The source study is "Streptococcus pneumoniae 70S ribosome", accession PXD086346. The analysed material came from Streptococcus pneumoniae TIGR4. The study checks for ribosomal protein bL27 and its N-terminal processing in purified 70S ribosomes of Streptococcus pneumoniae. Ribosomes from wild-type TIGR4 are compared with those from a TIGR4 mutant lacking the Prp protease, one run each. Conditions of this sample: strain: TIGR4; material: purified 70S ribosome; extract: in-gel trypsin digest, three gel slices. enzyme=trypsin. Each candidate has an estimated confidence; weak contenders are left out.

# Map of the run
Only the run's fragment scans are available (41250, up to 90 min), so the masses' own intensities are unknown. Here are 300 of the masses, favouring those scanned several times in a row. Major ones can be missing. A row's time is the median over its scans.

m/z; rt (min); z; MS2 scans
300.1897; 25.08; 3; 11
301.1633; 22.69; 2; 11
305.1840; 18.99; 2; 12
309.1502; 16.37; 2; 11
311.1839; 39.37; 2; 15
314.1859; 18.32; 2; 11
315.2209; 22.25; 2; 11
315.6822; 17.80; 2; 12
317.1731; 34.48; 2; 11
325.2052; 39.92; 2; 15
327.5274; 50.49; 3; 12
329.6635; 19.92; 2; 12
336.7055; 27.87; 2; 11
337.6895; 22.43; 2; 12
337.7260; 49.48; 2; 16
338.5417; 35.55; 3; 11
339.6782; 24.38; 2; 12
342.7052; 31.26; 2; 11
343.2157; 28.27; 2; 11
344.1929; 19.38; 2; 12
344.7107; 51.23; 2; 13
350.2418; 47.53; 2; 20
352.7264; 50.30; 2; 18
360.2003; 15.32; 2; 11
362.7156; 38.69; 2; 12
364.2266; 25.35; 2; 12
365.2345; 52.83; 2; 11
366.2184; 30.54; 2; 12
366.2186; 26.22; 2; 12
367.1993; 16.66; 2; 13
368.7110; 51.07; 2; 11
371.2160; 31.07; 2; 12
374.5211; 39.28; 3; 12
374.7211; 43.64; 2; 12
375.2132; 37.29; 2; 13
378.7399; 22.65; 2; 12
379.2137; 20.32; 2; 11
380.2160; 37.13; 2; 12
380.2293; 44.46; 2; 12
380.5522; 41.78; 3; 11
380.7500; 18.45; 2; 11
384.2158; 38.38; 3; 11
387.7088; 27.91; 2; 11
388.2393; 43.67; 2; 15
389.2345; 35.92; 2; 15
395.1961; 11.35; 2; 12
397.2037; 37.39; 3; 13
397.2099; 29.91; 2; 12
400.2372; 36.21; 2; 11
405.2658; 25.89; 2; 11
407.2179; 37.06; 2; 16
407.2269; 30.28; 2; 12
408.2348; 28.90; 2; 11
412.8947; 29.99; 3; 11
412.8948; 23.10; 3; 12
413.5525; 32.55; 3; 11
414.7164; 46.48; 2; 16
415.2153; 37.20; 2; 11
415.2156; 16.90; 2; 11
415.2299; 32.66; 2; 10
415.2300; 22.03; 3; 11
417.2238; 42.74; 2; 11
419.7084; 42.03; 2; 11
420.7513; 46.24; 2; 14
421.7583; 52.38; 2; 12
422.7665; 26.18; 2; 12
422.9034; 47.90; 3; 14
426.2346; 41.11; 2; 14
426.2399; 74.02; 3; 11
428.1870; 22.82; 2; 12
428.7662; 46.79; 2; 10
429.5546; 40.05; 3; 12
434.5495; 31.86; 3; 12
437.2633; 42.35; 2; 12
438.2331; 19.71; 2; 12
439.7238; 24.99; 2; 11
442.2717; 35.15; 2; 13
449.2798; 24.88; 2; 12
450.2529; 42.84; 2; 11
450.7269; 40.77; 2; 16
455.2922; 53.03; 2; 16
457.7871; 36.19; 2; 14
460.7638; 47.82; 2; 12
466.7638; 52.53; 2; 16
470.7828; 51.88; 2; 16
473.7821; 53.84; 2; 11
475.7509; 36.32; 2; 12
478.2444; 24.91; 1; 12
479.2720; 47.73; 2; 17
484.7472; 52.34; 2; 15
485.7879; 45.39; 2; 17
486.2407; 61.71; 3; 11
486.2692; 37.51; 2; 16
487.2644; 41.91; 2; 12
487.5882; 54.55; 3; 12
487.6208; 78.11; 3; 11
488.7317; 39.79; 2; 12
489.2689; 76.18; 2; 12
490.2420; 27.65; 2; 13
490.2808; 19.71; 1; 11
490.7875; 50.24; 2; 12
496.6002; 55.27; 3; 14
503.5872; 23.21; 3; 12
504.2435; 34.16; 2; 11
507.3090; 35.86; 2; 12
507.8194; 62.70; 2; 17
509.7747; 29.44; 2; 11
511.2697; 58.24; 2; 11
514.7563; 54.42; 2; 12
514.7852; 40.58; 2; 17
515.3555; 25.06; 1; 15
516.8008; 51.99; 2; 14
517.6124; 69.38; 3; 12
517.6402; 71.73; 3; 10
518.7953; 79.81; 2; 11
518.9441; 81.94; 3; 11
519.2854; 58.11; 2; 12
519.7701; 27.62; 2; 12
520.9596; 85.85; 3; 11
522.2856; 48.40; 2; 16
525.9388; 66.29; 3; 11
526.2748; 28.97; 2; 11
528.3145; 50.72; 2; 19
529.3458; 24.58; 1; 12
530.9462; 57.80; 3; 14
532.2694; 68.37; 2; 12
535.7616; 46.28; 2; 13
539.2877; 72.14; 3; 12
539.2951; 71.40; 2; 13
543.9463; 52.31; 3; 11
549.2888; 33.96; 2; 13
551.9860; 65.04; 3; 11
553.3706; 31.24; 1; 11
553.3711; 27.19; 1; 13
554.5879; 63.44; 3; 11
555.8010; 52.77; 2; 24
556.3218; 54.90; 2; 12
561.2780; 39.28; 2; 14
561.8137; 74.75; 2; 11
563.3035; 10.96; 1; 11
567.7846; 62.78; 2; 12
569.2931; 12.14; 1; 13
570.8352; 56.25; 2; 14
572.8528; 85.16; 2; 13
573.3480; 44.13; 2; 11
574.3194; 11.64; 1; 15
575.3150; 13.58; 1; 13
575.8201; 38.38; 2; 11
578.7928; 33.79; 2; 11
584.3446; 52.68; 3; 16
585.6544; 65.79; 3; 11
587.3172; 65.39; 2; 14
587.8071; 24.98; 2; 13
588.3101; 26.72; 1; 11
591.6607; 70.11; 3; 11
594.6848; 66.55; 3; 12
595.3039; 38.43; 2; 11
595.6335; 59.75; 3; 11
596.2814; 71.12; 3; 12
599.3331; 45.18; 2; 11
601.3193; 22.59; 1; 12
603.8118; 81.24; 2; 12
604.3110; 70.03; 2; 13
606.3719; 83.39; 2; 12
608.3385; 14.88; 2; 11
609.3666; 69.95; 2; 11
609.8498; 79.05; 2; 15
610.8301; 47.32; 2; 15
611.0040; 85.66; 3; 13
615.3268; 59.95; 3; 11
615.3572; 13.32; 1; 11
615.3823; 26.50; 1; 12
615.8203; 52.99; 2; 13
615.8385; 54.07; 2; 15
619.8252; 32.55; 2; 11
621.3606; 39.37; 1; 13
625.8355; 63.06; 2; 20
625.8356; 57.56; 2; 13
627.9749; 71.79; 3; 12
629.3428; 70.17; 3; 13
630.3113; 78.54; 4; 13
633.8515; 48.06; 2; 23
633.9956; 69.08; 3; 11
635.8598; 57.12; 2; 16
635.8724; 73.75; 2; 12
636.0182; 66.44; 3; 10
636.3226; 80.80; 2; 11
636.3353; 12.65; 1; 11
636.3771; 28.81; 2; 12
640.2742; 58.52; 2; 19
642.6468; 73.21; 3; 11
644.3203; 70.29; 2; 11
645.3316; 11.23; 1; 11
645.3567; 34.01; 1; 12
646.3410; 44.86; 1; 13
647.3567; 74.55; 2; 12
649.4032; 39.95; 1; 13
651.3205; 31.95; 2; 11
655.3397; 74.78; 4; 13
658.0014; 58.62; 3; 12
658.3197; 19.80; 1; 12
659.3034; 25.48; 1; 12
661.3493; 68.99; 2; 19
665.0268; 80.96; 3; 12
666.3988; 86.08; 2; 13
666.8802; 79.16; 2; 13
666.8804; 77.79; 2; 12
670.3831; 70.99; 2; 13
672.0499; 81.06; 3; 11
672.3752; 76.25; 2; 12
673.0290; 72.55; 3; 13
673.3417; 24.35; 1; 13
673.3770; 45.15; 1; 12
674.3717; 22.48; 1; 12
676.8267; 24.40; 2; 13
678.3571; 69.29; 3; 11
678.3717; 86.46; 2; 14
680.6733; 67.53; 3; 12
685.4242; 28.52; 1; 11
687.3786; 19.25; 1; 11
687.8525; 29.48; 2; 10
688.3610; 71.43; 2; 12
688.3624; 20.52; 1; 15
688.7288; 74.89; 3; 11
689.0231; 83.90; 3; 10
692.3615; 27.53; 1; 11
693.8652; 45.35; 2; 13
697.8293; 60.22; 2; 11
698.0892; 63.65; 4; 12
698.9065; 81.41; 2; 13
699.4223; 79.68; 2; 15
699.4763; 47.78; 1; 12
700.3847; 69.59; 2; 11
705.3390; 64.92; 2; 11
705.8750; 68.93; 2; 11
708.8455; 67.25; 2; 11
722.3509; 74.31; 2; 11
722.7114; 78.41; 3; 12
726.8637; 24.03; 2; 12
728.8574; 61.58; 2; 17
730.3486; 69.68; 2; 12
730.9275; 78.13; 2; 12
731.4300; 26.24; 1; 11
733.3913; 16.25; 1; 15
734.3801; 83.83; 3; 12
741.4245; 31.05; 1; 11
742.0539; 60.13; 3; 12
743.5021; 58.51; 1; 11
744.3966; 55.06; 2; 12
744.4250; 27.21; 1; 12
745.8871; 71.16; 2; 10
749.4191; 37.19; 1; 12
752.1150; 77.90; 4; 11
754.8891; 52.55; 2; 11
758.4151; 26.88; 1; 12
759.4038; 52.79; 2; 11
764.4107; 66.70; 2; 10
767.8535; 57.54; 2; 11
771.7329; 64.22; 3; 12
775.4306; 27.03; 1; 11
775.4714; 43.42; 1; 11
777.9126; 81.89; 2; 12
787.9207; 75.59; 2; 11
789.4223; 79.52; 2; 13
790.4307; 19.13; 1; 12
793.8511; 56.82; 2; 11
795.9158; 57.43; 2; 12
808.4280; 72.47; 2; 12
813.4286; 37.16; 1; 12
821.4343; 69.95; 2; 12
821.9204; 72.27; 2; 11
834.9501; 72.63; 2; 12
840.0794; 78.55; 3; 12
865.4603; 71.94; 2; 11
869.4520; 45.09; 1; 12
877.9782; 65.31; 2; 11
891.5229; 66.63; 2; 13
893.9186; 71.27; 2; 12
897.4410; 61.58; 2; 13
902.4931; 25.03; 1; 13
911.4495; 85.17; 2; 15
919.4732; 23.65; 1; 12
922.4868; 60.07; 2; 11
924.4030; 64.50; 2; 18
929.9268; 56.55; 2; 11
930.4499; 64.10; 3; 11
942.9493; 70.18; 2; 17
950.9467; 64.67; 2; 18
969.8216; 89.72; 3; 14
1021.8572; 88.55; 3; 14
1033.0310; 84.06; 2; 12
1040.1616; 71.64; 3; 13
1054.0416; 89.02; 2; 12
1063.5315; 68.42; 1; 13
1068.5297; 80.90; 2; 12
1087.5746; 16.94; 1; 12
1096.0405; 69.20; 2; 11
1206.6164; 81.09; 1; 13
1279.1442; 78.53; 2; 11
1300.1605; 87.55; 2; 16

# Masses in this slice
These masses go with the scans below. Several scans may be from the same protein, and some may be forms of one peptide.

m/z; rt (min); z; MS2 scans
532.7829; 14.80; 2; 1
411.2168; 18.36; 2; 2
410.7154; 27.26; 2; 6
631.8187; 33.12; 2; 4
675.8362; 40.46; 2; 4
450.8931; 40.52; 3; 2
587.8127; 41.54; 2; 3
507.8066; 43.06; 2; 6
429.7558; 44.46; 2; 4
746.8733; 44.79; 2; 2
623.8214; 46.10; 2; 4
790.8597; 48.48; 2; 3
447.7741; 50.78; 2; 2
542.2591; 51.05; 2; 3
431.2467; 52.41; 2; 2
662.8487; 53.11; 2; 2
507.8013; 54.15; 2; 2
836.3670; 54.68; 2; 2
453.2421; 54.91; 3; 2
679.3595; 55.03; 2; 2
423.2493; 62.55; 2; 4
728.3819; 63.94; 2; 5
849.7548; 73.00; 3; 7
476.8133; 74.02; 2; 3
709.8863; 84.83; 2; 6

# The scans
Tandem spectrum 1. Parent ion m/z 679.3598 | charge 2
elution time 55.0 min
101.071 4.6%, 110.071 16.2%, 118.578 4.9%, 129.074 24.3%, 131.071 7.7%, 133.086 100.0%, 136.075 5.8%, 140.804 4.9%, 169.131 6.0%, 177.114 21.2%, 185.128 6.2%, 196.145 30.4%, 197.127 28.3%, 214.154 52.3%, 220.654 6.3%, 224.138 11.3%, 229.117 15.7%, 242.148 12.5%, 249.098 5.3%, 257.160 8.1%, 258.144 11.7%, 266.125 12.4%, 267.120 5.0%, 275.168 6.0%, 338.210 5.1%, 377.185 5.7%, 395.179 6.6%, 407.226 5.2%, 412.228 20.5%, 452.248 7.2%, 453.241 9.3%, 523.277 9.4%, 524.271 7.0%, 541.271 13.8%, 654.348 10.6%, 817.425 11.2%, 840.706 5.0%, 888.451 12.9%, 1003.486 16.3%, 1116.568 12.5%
Sequences that fit:
1. QILDAYIEHQK (confidence 0.99)
Source protein: DNA gyrase subunit A (gyrA, P72524)
Peaks accounted for: 275.17 -> y2; 412.23 -> y3; 541.27 -> y4; 654.35 -> y5; 817.43 -> y6; 888.45 -> y7; 1003.49 -> y8; 1116.57 -> y9; 242.15 -> b2; 257.16 -> y2-H2O; 258.14 -> y2-NH3; 224.14 -> b2-H2O; 338.21 -> b3-NH3; 452.25 -> b4-H2O; 453.24 -> b4-NH3; 523.28 -> b5-H2O; 524.27 -> b5-NH3; 101.07 -> a1; 214.15 -> a2; 229.12 -> internal LD; 266.13 -> internal HQ; 110.07 -> immonium H; 136.08 -> immonium Y

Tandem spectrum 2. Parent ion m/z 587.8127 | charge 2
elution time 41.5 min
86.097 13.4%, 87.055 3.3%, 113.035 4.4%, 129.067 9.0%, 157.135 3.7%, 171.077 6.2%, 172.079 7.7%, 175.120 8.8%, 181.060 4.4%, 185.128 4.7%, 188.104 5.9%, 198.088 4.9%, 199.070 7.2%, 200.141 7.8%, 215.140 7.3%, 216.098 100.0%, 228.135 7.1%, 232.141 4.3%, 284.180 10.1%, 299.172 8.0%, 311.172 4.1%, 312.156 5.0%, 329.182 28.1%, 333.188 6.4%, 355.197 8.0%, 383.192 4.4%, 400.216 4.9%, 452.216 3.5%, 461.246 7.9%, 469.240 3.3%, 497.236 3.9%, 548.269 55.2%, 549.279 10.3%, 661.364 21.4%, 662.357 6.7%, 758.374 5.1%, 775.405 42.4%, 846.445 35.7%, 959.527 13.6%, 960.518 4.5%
Sequences that fit:
1. TNLANISQTGR (confidence 0.99)
Source protein: DNA gyrase subunit A (gyrA, P72524)
Peaks accounted for: 175.12 -> y1; 232.14 -> y2; 333.19 -> y3; 461.25 -> y4; 661.36 -> y6; 775.41 -> y7; 846.45 -> y8; 959.53 -> y9; 216.10 -> b2; 329.18 -> b3; 400.22 -> b4; 758.37 -> y7-NH3; 198.09 -> b2-H2O; 199.07 -> b2-NH3; 311.17 -> b3-H2O; 312.16 -> b3-NH3; 383.19 -> b4-NH3; 497.24 -> b5-NH3; 188.10 -> a2; 157.14 -> internal LA-CO; 185.13 -> internal LA; 200.14 -> internal NL-CO; 228.14 -> internal NL; 299.17 -> internal NLA; 86.10 -> immonium L/I; 87.06 -> immonium N

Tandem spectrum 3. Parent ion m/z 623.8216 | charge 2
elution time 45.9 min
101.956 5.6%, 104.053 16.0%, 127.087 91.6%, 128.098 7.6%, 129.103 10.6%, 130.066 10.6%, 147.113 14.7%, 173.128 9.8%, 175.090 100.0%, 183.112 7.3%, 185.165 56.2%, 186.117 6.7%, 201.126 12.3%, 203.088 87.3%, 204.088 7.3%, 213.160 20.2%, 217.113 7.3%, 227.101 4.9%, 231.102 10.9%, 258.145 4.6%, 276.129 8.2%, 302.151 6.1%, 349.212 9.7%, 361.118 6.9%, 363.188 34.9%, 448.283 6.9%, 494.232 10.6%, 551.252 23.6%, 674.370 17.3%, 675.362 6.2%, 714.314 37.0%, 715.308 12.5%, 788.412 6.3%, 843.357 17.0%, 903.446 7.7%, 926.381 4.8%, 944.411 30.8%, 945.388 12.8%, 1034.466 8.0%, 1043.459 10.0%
Sequences that fit:
1. LVMDNPEVTTK (confidence 0.99)
Source protein: DNA gyrase subunit A (gyrA, P72524)
Peaks accounted for: 147.11 -> y1; 349.21 -> y3; 448.28 -> y4; 674.37 -> y6; 788.41 -> y7; 903.45 -> y8; 1034.47 -> y9; 213.16 -> b2; 129.10 -> y1-H2O; 185.17 -> a2; 361.12 -> internal MDN; 104.05 -> immonium M
Likely also present: AMVTEYGMSEK (2+, m/z 623.28): 363.19 -> y3; 494.23 -> y4; 551.25 -> y5; 714.31 -> y6; 843.36 -> y7; 944.41 -> y8

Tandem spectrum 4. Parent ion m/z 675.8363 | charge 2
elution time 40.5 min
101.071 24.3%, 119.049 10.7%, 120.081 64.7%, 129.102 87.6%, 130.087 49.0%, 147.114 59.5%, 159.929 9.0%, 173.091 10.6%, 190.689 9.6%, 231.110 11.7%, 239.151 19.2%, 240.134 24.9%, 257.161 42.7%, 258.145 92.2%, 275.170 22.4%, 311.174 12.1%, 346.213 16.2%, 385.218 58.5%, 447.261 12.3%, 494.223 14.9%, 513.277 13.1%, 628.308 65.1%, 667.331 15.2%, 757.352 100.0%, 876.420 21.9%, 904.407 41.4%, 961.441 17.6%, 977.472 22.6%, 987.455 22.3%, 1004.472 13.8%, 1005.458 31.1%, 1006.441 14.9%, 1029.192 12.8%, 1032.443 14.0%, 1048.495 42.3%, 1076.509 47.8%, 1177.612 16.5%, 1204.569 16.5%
Sequences that fit:
1. RLDQDEFTAQK (confidence 0.99)
Source protein: DNA gyrase subunit A (gyrA, P72524)
Peaks accounted for: 147.11 -> y1; 275.17 -> y2; 346.21 -> y3; 447.26 -> y4; 385.22 -> b3; 513.28 -> b4; 628.31 -> b5; 757.35 -> b6; 904.41 -> b7; 1005.46 -> b8; 1076.51 -> b9; 1204.57 -> b10; 129.10 -> y1-H2O; 130.09 -> y1-NH3; 257.16 -> y2-H2O; 258.15 -> y2-NH3; 987.46 -> b8-H2O; 494.22 -> b8-H2O 2+; 876.42 -> a7; 977.47 -> a8; 667.33 -> parent-NH3 2+; 173.09 -> internal TA; 101.07 -> immonium Q; 120.08 -> immonium F

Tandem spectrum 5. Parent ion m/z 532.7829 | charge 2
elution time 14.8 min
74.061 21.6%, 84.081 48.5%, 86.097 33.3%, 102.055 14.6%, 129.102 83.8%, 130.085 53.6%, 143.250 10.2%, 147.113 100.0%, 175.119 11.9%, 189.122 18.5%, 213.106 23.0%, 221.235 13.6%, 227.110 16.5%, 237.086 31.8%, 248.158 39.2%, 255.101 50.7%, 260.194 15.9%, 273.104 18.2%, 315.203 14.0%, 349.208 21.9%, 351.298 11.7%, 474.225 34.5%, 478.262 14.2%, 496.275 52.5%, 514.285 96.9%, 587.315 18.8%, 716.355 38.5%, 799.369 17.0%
Sequences that fit:
1. SRTEIETTK (confidence 0.99)
Source protein: DNA gyrase subunit A (gyrA, P72524)
Peaks accounted for: 147.11 -> y1; 248.16 -> y2; 349.21 -> y3; 474.23 -> b4; 587.32 -> b5; 716.36 -> b6; 129.10 -> y1-H2O; 130.09 -> y1-NH3; 227.11 -> b2-NH3; 74.06 -> immonium T; 84.08 -> immonium K-NH3; 86.10 -> immonium L/I; 102.06 -> immonium E

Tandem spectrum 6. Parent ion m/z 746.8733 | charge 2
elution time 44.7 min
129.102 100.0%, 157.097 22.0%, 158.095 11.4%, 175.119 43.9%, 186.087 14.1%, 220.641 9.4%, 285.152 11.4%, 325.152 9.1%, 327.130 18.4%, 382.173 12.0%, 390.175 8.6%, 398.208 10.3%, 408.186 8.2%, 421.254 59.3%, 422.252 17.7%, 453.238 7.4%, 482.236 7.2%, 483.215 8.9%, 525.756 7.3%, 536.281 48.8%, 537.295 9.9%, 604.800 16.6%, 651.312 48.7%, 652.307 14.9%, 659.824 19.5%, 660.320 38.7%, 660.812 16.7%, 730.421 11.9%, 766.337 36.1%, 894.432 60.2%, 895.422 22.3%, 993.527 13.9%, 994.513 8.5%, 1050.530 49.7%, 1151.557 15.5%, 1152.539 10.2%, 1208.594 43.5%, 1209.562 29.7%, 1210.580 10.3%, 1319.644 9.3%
Sequences that fit:
1. GVQGTGVKDDDFVR (confidence 0.99)
Source protein: DNA gyrase subunit A (gyrA, P72524)
Peaks accounted for: 175.12 -> y1; 421.25 -> y3; 536.28 -> y4; 651.31 -> y5; 766.34 -> y6; 894.43 -> y7; 1050.53 -> y9; 525.76 -> y9 2+; 1151.56 -> y10; 1208.59 -> y11; 604.80 -> y11 2+; 157.10 -> b2; 285.15 -> b3; 659.82 -> b13 2+; 158.10 -> y1-NH3; 1319.64 -> y12-NH3; 660.32 -> y12-NH3 2+; 325.15 -> b4-NH3; 482.24 -> b6-H2O; 483.22 -> b6-NH3; 129.10 -> a2; 186.09 -> internal QG

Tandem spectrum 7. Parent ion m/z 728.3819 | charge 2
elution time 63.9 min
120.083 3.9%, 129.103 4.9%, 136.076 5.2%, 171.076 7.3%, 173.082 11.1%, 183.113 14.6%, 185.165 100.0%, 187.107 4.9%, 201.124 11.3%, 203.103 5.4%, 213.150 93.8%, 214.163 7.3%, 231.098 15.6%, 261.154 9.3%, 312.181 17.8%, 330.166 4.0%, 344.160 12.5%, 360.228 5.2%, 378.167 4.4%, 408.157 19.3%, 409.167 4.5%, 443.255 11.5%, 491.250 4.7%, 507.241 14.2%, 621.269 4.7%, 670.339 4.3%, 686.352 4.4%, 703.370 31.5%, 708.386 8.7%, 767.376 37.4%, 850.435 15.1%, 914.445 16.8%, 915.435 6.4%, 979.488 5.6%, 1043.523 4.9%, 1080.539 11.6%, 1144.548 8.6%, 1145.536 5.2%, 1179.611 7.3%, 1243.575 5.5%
Sequences that fit:
1. IVVTEFPYM(ox)VNK (confidence 0.90)
Source protein: DNA gyrase subunit A (gyrA, P72524)
Peaks accounted for: 261.15 -> y2; 360.23 -> y3; 767.38 -> y6; 914.45 -> y7; 1144.55 -> y9; 129.10 -> y1-H2O; 979.49 -> y8-CH4SO; 1080.54 -> y9-CH4SO; 1179.61 -> y10-CH4SO; 185.17 -> a2; 330.17 -> internal VTE; 378.17 -> internal TEF; 408.16 -> internal PYM(ox); 621.27 -> internal PYM(ox)VN; 120.08 -> immonium F; 136.08 -> immonium Y

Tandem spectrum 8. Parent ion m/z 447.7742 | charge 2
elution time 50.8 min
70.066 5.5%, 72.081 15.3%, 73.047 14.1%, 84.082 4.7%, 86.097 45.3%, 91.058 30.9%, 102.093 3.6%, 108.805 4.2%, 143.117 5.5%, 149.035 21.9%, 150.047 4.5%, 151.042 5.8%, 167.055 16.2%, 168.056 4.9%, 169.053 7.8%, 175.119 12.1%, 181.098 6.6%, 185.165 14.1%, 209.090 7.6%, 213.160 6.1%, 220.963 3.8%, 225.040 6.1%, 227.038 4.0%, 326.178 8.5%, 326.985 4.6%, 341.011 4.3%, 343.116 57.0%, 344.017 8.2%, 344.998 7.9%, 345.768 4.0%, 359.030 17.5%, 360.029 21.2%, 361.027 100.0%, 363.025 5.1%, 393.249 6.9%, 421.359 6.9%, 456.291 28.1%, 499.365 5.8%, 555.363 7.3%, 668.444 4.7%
Sequences that fit:
1. EPLVLPAR (confidence 0.99)
Source protein: DNA gyrase subunit A (gyrA, P72524)
Peaks accounted for: 175.12 -> y1; 456.29 -> y4; 555.36 -> y5; 668.44 -> y6; 326.18 -> y3-NH3; 209.09 -> b2-H2O; 70.07 -> immonium P; 72.08 -> immonium V; 86.10 -> immonium L/I

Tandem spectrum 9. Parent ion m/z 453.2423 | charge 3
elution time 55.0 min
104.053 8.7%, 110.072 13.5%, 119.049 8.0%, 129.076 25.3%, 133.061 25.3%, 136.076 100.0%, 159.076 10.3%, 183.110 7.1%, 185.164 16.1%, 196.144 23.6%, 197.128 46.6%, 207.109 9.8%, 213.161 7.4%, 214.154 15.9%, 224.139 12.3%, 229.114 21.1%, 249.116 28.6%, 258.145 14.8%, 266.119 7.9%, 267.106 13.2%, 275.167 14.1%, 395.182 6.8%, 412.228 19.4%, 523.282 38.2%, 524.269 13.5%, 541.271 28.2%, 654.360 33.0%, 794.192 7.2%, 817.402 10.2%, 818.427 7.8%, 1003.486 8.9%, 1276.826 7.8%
Same neutral mass as scan 1, at another charge and at about the same time. Recurring here: that scan's y2, y3, y4, y5 and y8.
Sequences that fit:
1. QILDAYIEHQK (confidence 0.99)
Source protein: DNA gyrase subunit A (gyrA, P72524)
Peaks accounted for: 275.17 -> y2; 412.23 -> y3; 541.27 -> y4; 654.36 -> y5; 1003.49 -> y8; 258.15 -> y2-NH3; 224.14 -> b2-H2O; 523.28 -> b5-H2O; 524.27 -> b5-NH3; 214.15 -> a2; 267.11 -> internal EH; 110.07 -> immonium H; 136.08 -> immonium Y

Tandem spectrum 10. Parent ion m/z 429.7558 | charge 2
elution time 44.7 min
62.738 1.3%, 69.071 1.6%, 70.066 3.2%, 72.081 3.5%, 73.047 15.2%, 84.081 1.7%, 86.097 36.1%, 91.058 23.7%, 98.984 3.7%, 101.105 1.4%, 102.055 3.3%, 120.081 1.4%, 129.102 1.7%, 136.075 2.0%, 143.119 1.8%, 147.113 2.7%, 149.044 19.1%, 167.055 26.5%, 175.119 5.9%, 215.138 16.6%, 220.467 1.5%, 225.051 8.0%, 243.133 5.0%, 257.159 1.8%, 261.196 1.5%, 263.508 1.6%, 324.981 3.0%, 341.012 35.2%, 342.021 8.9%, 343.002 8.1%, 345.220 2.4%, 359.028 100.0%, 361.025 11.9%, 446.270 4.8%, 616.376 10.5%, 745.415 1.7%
Sequences that fit:
1. IEGITAVR (confidence 0.80)
Source protein: DNA gyrase subunit A (gyrA, P72524), if the peptide is right
Peaks accounted for: 175.12 -> y1; 345.22 -> y3; 446.27 -> y4; 616.38 -> y6; 745.42 -> y7; 243.13 -> b2; 257.16 -> y2-NH3; 215.14 -> a2; 72.08 -> immonium V; 86.10 -> immonium L/I; 102.06 -> immonium E

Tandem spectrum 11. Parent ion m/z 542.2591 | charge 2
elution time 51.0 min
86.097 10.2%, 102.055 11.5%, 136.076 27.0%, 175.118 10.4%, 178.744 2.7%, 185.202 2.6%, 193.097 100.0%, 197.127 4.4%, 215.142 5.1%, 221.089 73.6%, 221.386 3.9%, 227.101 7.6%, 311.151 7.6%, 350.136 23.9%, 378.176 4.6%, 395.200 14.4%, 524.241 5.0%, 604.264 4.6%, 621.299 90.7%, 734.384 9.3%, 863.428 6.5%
Sequences that fit:
1. GYEIPEYGR (confidence 0.99)
Source protein: DNA gyrase subunit A (gyrA, P72524)
Peaks accounted for: 175.12 -> y1; 395.20 -> y3; 524.24 -> y4; 621.30 -> y5; 311.15 -> y5 2+; 734.38 -> y6; 863.43 -> y7; 221.09 -> b2; 350.14 -> b3; 378.18 -> y3-NH3; 604.26 -> y5-NH3; 193.10 -> a2; 227.10 -> internal PE; 86.10 -> immonium L/I; 102.06 -> immonium E; 136.08 -> immonium Y

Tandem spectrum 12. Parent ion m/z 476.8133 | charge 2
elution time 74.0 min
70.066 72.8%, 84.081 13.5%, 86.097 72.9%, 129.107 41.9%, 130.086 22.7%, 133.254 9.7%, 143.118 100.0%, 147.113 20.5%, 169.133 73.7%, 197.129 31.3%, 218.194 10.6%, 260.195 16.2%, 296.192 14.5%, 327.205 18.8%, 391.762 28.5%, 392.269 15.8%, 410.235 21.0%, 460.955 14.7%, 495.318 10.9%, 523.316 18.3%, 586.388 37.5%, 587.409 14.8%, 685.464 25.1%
Sequences that fit:
1. GLPVVNLLK (confidence 0.99)
Source protein: DNA gyrase subunit A (gyrA, P72524)
Peaks accounted for: 147.11 -> y1; 260.20 -> y2; 586.39 -> y5; 685.46 -> y6; 391.76 -> y7 2+; 130.09 -> y1-NH3; 143.12 -> a2; 169.13 -> internal PV-CO; 197.13 -> internal PV; 327.21 -> internal VNL; 70.07 -> immonium P; 84.08 -> immonium K-NH3; 86.10 -> immonium L/I

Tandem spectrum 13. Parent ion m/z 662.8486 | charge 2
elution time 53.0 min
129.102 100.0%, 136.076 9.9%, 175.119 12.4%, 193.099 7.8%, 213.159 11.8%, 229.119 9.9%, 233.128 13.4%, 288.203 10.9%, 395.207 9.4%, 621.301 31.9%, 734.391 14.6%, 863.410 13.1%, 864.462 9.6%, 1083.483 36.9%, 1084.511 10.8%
Compared with scan 11, the neutral mass is about 241.18 Da heavier. Shared peaks include that scan's y1, y3, y5, y6 and y7.
Sequences that fit:
1. LKGYEIPEYGR (confidence 0.95)
Source protein: DNA gyrase subunit A (gyrA, P72524)
Peaks accounted for: 175.12 -> y1; 395.21 -> y3; 621.30 -> y5; 734.39 -> y6; 863.41 -> y7; 136.08 -> immonium Y

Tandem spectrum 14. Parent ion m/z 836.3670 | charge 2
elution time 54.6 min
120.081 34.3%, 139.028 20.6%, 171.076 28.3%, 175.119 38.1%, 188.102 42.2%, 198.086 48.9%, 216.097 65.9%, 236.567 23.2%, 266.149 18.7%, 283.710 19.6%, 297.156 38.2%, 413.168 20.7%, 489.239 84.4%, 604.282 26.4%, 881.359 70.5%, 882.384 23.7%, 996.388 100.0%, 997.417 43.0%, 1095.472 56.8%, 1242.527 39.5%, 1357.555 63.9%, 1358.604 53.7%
Sequences that fit:
1. NTVDFVDNYDANER (confidence 0.99)
Source protein: DNA gyrase subunit A (gyrA, P72524)
Peaks accounted for: 175.12 -> y1; 489.24 -> y4; 881.36 -> y7; 996.39 -> y8; 1095.47 -> y9; 1242.53 -> y10; 1357.56 -> y11; 216.10 -> b2; 198.09 -> b2-H2O; 297.16 -> b3-H2O; 413.17 -> b4-NH3; 188.10 -> a2; 120.08 -> immonium F

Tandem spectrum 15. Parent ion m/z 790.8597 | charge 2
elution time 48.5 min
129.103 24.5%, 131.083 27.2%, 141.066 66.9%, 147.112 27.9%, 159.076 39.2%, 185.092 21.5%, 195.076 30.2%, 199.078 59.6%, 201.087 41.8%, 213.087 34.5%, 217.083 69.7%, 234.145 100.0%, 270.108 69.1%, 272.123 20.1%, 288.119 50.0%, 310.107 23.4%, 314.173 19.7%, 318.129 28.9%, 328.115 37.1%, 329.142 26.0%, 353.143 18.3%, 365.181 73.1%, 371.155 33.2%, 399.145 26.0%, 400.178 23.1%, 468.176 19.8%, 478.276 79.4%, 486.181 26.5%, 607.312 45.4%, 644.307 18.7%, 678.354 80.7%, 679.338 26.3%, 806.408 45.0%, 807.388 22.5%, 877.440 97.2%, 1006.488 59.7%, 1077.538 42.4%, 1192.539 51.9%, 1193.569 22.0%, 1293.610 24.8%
Sequences that fit:
1. ASETDAEAQAELMSK (confidence 0.99)
Source protein: DNA gyrase subunit A (gyrA, P72524)
Peaks accounted for: 147.11 -> y1; 234.15 -> y2; 365.18 -> y3; 478.28 -> y4; 607.31 -> y5; 678.35 -> y6; 806.41 -> y7; 877.44 -> y8; 1006.49 -> y9; 1077.54 -> y10; 1192.54 -> y11; 1293.61 -> y12; 159.08 -> b2; 288.12 -> b3; 129.10 -> y1-H2O; 141.07 -> b2-H2O; 270.11 -> b3-H2O; 371.16 -> b4-H2O; 486.18 -> b5-H2O; 131.08 -> a2; 201.09 -> internal AE; 217.08 -> internal SE; 272.12 -> internal AEA; 314.17 -> internal AEL; 318.13 -> internal SET

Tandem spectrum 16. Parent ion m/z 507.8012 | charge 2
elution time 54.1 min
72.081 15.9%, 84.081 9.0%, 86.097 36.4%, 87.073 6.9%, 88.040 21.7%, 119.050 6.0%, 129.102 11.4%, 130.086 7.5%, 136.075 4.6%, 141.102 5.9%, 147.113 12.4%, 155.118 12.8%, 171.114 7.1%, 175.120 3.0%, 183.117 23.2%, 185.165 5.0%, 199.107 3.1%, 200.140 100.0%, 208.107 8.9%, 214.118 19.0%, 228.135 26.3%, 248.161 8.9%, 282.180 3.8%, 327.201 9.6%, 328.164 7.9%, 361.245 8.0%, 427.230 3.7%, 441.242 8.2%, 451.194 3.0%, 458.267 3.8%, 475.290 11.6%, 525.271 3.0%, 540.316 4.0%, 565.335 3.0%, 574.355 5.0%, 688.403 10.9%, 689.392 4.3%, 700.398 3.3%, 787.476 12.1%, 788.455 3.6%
Sequences that fit:
1. NLVNVNLTK (confidence 0.99)
Source protein: DNA gyrase subunit A (gyrA, P72524)
Peaks accounted for: 147.11 -> y1; 248.16 -> y2; 361.25 -> y3; 475.29 -> y4; 574.36 -> y5; 688.40 -> y6; 787.48 -> y7; 228.14 -> b2; 327.20 -> b3; 441.24 -> b4; 540.32 -> b5; 129.10 -> y1-H2O; 130.09 -> y1-NH3; 458.27 -> y4-NH3; 200.14 -> a2; 214.12 -> internal VN; 328.16 -> internal NVN; 427.23 -> internal VNVN; 72.08 -> immonium V; 84.08 -> immonium K-NH3; 86.10 -> immonium L/I

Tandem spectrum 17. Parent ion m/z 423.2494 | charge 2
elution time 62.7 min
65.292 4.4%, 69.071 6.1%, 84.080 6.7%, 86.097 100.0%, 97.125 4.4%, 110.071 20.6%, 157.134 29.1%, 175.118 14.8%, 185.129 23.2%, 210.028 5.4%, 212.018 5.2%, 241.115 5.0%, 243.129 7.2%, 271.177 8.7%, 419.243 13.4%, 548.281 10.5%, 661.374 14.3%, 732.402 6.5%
Sequences that fit:
1. IALEMLR (confidence 0.99)
Source protein: DNA gyrase subunit A (gyrA, P72524)
Peaks accounted for: 175.12 -> y1; 419.24 -> y3; 548.28 -> y4; 661.37 -> y5; 732.40 -> y6; 185.13 -> b2; 271.18 -> y2-NH3; 157.13 -> a2; 86.10 -> immonium L/I

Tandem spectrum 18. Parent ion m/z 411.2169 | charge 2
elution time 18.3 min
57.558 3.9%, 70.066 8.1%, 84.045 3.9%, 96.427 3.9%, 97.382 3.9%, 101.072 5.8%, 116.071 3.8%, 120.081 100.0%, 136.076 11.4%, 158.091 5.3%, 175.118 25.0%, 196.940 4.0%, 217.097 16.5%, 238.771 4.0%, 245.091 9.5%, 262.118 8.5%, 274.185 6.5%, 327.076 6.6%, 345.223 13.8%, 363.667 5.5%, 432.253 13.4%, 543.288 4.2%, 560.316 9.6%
Sequences that fit:
1. FNQSAVR (confidence 0.99)
Source protein: DNA gyrase subunit A (gyrA, P72524)
Peaks accounted for: 175.12 -> y1; 274.19 -> y2; 345.22 -> y3; 432.25 -> y4; 560.32 -> y5; 262.12 -> b2; 158.09 -> y1-NH3; 543.29 -> y5-NH3; 245.09 -> b2-NH3; 84.05 -> immonium Q-NH3; 101.07 -> immonium Q; 120.08 -> immonium F

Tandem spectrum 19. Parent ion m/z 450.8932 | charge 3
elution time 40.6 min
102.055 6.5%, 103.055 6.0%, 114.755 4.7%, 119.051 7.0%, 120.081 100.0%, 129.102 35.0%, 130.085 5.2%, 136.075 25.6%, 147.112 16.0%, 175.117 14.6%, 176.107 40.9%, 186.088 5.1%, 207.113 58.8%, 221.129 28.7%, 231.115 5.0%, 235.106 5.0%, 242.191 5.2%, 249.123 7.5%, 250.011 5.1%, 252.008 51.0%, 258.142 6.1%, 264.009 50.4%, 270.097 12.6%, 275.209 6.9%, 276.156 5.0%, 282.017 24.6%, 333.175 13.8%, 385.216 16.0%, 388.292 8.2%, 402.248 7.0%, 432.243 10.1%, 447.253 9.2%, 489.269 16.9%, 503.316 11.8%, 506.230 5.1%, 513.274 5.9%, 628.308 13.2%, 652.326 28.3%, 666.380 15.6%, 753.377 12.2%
The same neutral mass as scan 4, in a different charge state and at about the same time. Recurring here: that scan's b3, b4, y1 and y4.
Sequences that fit:
1. RLDQDEFTAQK (confidence 0.99)
Source protein: DNA gyrase subunit A (gyrA, P72524)
Peaks accounted for: 147.11 -> y1; 447.25 -> y4; 385.22 -> b3; 513.27 -> b4; 129.10 -> y1-H2O; 130.09 -> y1-NH3; 258.14 -> y2-NH3; 102.06 -> immonium E; 120.08 -> immonium F
Likely also present: FTYGVGEK (2+, m/z 450.73): 249.12 -> b2; 276.16 -> y2; 333.18 -> y3; 432.24 -> y4; 652.33 -> y6; 753.38 -> y7

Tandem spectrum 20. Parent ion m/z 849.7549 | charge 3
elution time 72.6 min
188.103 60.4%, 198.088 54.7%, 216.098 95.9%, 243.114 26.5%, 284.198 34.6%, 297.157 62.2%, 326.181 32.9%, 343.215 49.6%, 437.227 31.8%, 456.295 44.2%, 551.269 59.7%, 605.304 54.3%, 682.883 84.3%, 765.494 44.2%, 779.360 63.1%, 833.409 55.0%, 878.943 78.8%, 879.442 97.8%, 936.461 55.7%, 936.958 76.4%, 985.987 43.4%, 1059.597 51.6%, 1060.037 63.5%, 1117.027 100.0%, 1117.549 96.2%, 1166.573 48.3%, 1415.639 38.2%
Sequences that fit:
1. NTVDFVDNYDANEREPLVLPAR (confidence 0.90)
Source protein: DNA gyrase subunit A (gyrA, P72524)
Peaks accounted for: 343.22 -> y3; 456.30 -> y4; 765.49 -> y7; 682.88 -> y12 2+; 878.94 -> y15 2+; 936.46 -> y16 2+; 985.99 -> y17 2+; 1117.03 -> y19 2+; 1166.57 -> y20 2+; 216.10 -> b2; 326.18 -> y3-NH3; 198.09 -> b2-H2O; 297.16 -> b3-H2O; 188.10 -> a2; 879.44 -> y15 2+ isotope; 936.96 -> y16 2+ isotope

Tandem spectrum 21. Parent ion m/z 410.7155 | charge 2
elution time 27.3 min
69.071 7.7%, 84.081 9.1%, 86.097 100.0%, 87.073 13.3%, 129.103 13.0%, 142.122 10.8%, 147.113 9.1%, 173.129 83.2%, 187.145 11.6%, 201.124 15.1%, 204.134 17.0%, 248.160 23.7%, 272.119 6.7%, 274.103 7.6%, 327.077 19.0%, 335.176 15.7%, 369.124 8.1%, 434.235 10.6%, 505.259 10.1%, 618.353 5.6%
Sequences that fit:
1. ITGDVMGK (confidence 0.85)
Source protein: DNA gyrase subunit A (gyrA, P72524)
Peaks accounted for: 147.11 -> y1; 204.13 -> y2; 335.18 -> y3; 434.24 -> y4; 129.10 -> y1-H2O; 187.15 -> a2; 274.10 -> internal TGD; 84.08 -> immonium K-NH3; 86.10 -> immonium L/I

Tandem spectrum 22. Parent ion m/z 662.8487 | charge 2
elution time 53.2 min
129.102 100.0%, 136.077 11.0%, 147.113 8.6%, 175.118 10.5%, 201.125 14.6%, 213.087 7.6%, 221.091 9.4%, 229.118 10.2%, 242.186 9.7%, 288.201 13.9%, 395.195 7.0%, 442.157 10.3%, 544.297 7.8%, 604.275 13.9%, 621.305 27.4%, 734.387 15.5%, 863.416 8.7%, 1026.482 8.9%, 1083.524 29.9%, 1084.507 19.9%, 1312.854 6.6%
Same precursor as scan 13 and at about the same time. The peaks in common include that scan's y1, y5, y6 and y7.
Sequences that fit:
1. LKGYEIPEYGR (confidence 0.99)
Source protein: DNA gyrase subunit A (gyrA, P72524)
Peaks accounted for: 175.12 -> y1; 621.31 -> y5; 734.39 -> y6; 863.42 -> y7; 1026.48 -> y8; 1083.52 -> y9; 242.19 -> b2; 604.28 -> y5-NH3; 136.08 -> immonium Y

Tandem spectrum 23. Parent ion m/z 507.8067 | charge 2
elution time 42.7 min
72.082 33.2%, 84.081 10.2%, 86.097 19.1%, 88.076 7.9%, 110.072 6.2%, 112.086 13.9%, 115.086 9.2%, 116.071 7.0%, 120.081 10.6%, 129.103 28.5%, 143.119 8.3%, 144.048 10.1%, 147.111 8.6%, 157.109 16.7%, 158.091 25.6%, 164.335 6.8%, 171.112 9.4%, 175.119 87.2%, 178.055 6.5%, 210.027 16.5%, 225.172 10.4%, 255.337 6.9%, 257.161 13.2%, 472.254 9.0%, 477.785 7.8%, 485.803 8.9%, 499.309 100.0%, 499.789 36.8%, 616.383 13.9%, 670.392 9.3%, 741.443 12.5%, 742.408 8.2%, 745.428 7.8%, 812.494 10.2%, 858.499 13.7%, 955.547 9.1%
Sequences that fit:
1. RIEGITAVR (confidence 0.99)
Source protein: DNA gyrase subunit A (gyrA, P72524)
Peaks accounted for: 175.12 -> y1; 616.38 -> y6; 745.43 -> y7; 858.50 -> y8; 670.39 -> b6; 741.44 -> b7; 157.11 -> y1-H2O; 158.09 -> y1-NH3; 257.16 -> y2-NH3; 72.08 -> immonium V; 86.10 -> immonium L/I

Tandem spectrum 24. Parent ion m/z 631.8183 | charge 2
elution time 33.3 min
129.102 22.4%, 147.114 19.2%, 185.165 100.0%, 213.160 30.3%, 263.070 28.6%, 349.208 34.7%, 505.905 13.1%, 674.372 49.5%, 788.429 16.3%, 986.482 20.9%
Relative to scan 3, the neutral mass is about 15.99 Da heavier. Recurring here: scan 3's b2, y1, y3, y6 and y7.
Sequences that fit:
1. LVM(ox)DNPEVTTK (confidence 0.99)
Source protein: DNA gyrase subunit A (gyrA, P72524)
Peaks accounted for: 147.11 -> y1; 349.21 -> y3; 674.37 -> y6; 788.43 -> y7; 213.16 -> b2; 129.10 -> y1-H2O; 986.48 -> y9-CH4SO; 185.17 -> a2; 263.07 -> internal M(ox)D

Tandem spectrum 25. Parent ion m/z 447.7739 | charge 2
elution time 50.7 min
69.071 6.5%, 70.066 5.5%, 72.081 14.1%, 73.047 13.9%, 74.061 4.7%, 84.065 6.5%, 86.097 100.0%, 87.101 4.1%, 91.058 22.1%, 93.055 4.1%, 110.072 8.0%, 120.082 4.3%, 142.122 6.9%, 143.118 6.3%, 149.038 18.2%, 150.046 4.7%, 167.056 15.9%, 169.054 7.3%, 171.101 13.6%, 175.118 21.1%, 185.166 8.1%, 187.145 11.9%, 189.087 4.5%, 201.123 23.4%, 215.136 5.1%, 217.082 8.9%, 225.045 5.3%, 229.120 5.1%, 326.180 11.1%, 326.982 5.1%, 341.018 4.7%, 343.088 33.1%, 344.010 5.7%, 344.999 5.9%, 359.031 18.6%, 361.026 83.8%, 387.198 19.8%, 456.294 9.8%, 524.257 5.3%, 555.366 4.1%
The same precursor as scan 8 and at about the same time. The peaks in common include scan 8's y1, y4 and y5.
Sequences that fit:
1. EPLVLPAR (confidence 0.90)
Source protein: DNA gyrase subunit A (gyrA, P72524)
Peaks accounted for: 175.12 -> y1; 456.29 -> y4; 555.37 -> y5; 326.18 -> y3-NH3; 70.07 -> immonium P; 72.08 -> immonium V; 86.10 -> immonium L/I; 87.10 -> immonium L/I isotope

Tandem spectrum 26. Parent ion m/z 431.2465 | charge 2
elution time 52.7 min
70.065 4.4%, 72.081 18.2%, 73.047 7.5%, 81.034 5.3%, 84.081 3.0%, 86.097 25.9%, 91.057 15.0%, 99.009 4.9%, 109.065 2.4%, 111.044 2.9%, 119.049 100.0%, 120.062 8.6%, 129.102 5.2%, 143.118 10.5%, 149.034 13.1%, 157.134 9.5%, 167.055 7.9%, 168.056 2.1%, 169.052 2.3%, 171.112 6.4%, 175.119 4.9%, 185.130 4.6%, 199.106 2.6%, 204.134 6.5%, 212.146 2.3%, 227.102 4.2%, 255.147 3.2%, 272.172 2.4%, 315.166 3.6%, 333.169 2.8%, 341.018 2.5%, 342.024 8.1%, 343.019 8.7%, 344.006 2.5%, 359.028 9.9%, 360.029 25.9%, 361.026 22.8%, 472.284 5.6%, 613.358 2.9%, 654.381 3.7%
Sequences that fit:
1. IALEM(ox)LR (confidence 0.90)
Source protein: DNA gyrase subunit A (gyrA, P72524)
Peaks accounted for: 175.12 -> y1; 185.13 -> b2; 157.13 -> a2; 86.10 -> immonium L/I

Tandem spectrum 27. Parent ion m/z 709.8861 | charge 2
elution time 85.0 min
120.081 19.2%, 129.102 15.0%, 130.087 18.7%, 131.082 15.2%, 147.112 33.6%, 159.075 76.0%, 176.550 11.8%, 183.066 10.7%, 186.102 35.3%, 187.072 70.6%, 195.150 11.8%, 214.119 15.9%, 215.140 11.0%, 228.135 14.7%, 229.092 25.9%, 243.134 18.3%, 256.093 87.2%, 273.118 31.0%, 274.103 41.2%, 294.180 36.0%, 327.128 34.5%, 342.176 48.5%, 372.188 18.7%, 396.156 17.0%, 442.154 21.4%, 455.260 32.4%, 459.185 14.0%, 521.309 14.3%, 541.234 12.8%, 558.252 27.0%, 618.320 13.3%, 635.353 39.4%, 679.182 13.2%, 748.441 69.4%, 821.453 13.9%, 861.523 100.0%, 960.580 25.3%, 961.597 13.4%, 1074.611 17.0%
Sequences that fit:
1. DASANVILNNLFK (confidence 0.99)
Source protein: DNA gyrase subunit A (gyrA, P72524)
Peaks accounted for: 147.11 -> y1; 294.18 -> y2; 521.31 -> y4; 635.35 -> y5; 748.44 -> y6; 861.52 -> y7; 960.58 -> y8; 1074.61 -> y9; 187.07 -> b2; 274.10 -> b3; 459.19 -> b5; 558.25 -> b6; 129.10 -> y1-H2O; 130.09 -> y1-NH3; 618.32 -> y5-NH3; 256.09 -> b3-H2O; 327.13 -> b4-H2O; 442.15 -> b5-NH3; 541.23 -> b6-NH3; 159.08 -> a2; 214.12 -> internal NV; 228.14 -> internal LN; 229.09 -> internal NN; 273.12 -> internal SAN; 342.18 -> internal LNN; 372.19 -> internal SANV; 455.26 -> internal ILNN; 120.08 -> immonium F

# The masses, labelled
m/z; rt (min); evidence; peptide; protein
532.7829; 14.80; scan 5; SRTEIETTK; gyrA
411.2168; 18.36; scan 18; FNQSAVR; gyrA
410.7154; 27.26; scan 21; ITGDVMGK; gyrA
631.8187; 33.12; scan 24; LVM(ox)DNPEVTTK; gyrA
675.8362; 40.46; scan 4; RLDQDEFTAQK; gyrA
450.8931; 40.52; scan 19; RLDQDEFTAQK; gyrA
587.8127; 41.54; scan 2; TNLANISQTGR; gyrA
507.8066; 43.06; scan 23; RIEGITAVR; gyrA
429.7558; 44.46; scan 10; IEGITAVR (uncertain); gyrA, if the peptide is right
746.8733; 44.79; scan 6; GVQGTGVKDDDFVR; gyrA
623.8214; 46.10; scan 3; LVMDNPEVTTK; gyrA
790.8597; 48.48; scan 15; ASETDAEAQAELMSK; gyrA
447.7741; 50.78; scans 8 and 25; EPLVLPAR; gyrA
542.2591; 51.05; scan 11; GYEIPEYGR; gyrA
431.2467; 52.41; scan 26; IALEM(ox)LR; gyrA
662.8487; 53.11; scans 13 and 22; LKGYEIPEYGR; gyrA
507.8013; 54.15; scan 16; NLVNVNLTK; gyrA
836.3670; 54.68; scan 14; NTVDFVDNYDANER; gyrA
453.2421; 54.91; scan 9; QILDAYIEHQK; gyrA
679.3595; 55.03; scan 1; QILDAYIEHQK; gyrA
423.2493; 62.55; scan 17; IALEMLR; gyrA
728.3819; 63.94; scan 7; IVVTEFPYM(ox)VNK; gyrA
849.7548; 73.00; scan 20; NTVDFVDNYDANEREPLVLPAR; gyrA
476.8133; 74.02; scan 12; GLPVVNLLK; gyrA
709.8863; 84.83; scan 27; DASANVILNNLFK; gyrA

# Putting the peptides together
- Scans 1, 2, 3, 4, 5, 6, 7, 8, 9, 11, 12, 13, 14, 15, 16, 17, 18, 19, 20, 21, 22, 23, 24, 25, 26 and 27: 20 peptides of DNA gyrase subunit A (gyrA, P72524). These scans cover residues 5-13, 67-74, 128-134, 139-160, 194-204, 242-250, 256-267, 282-290, 307-319, 346-356, 396-410, 515-525, 530-543, 566-576, 580-588, 671-677 and 772-782 of its 822 residues. Scan 10 may belong here too.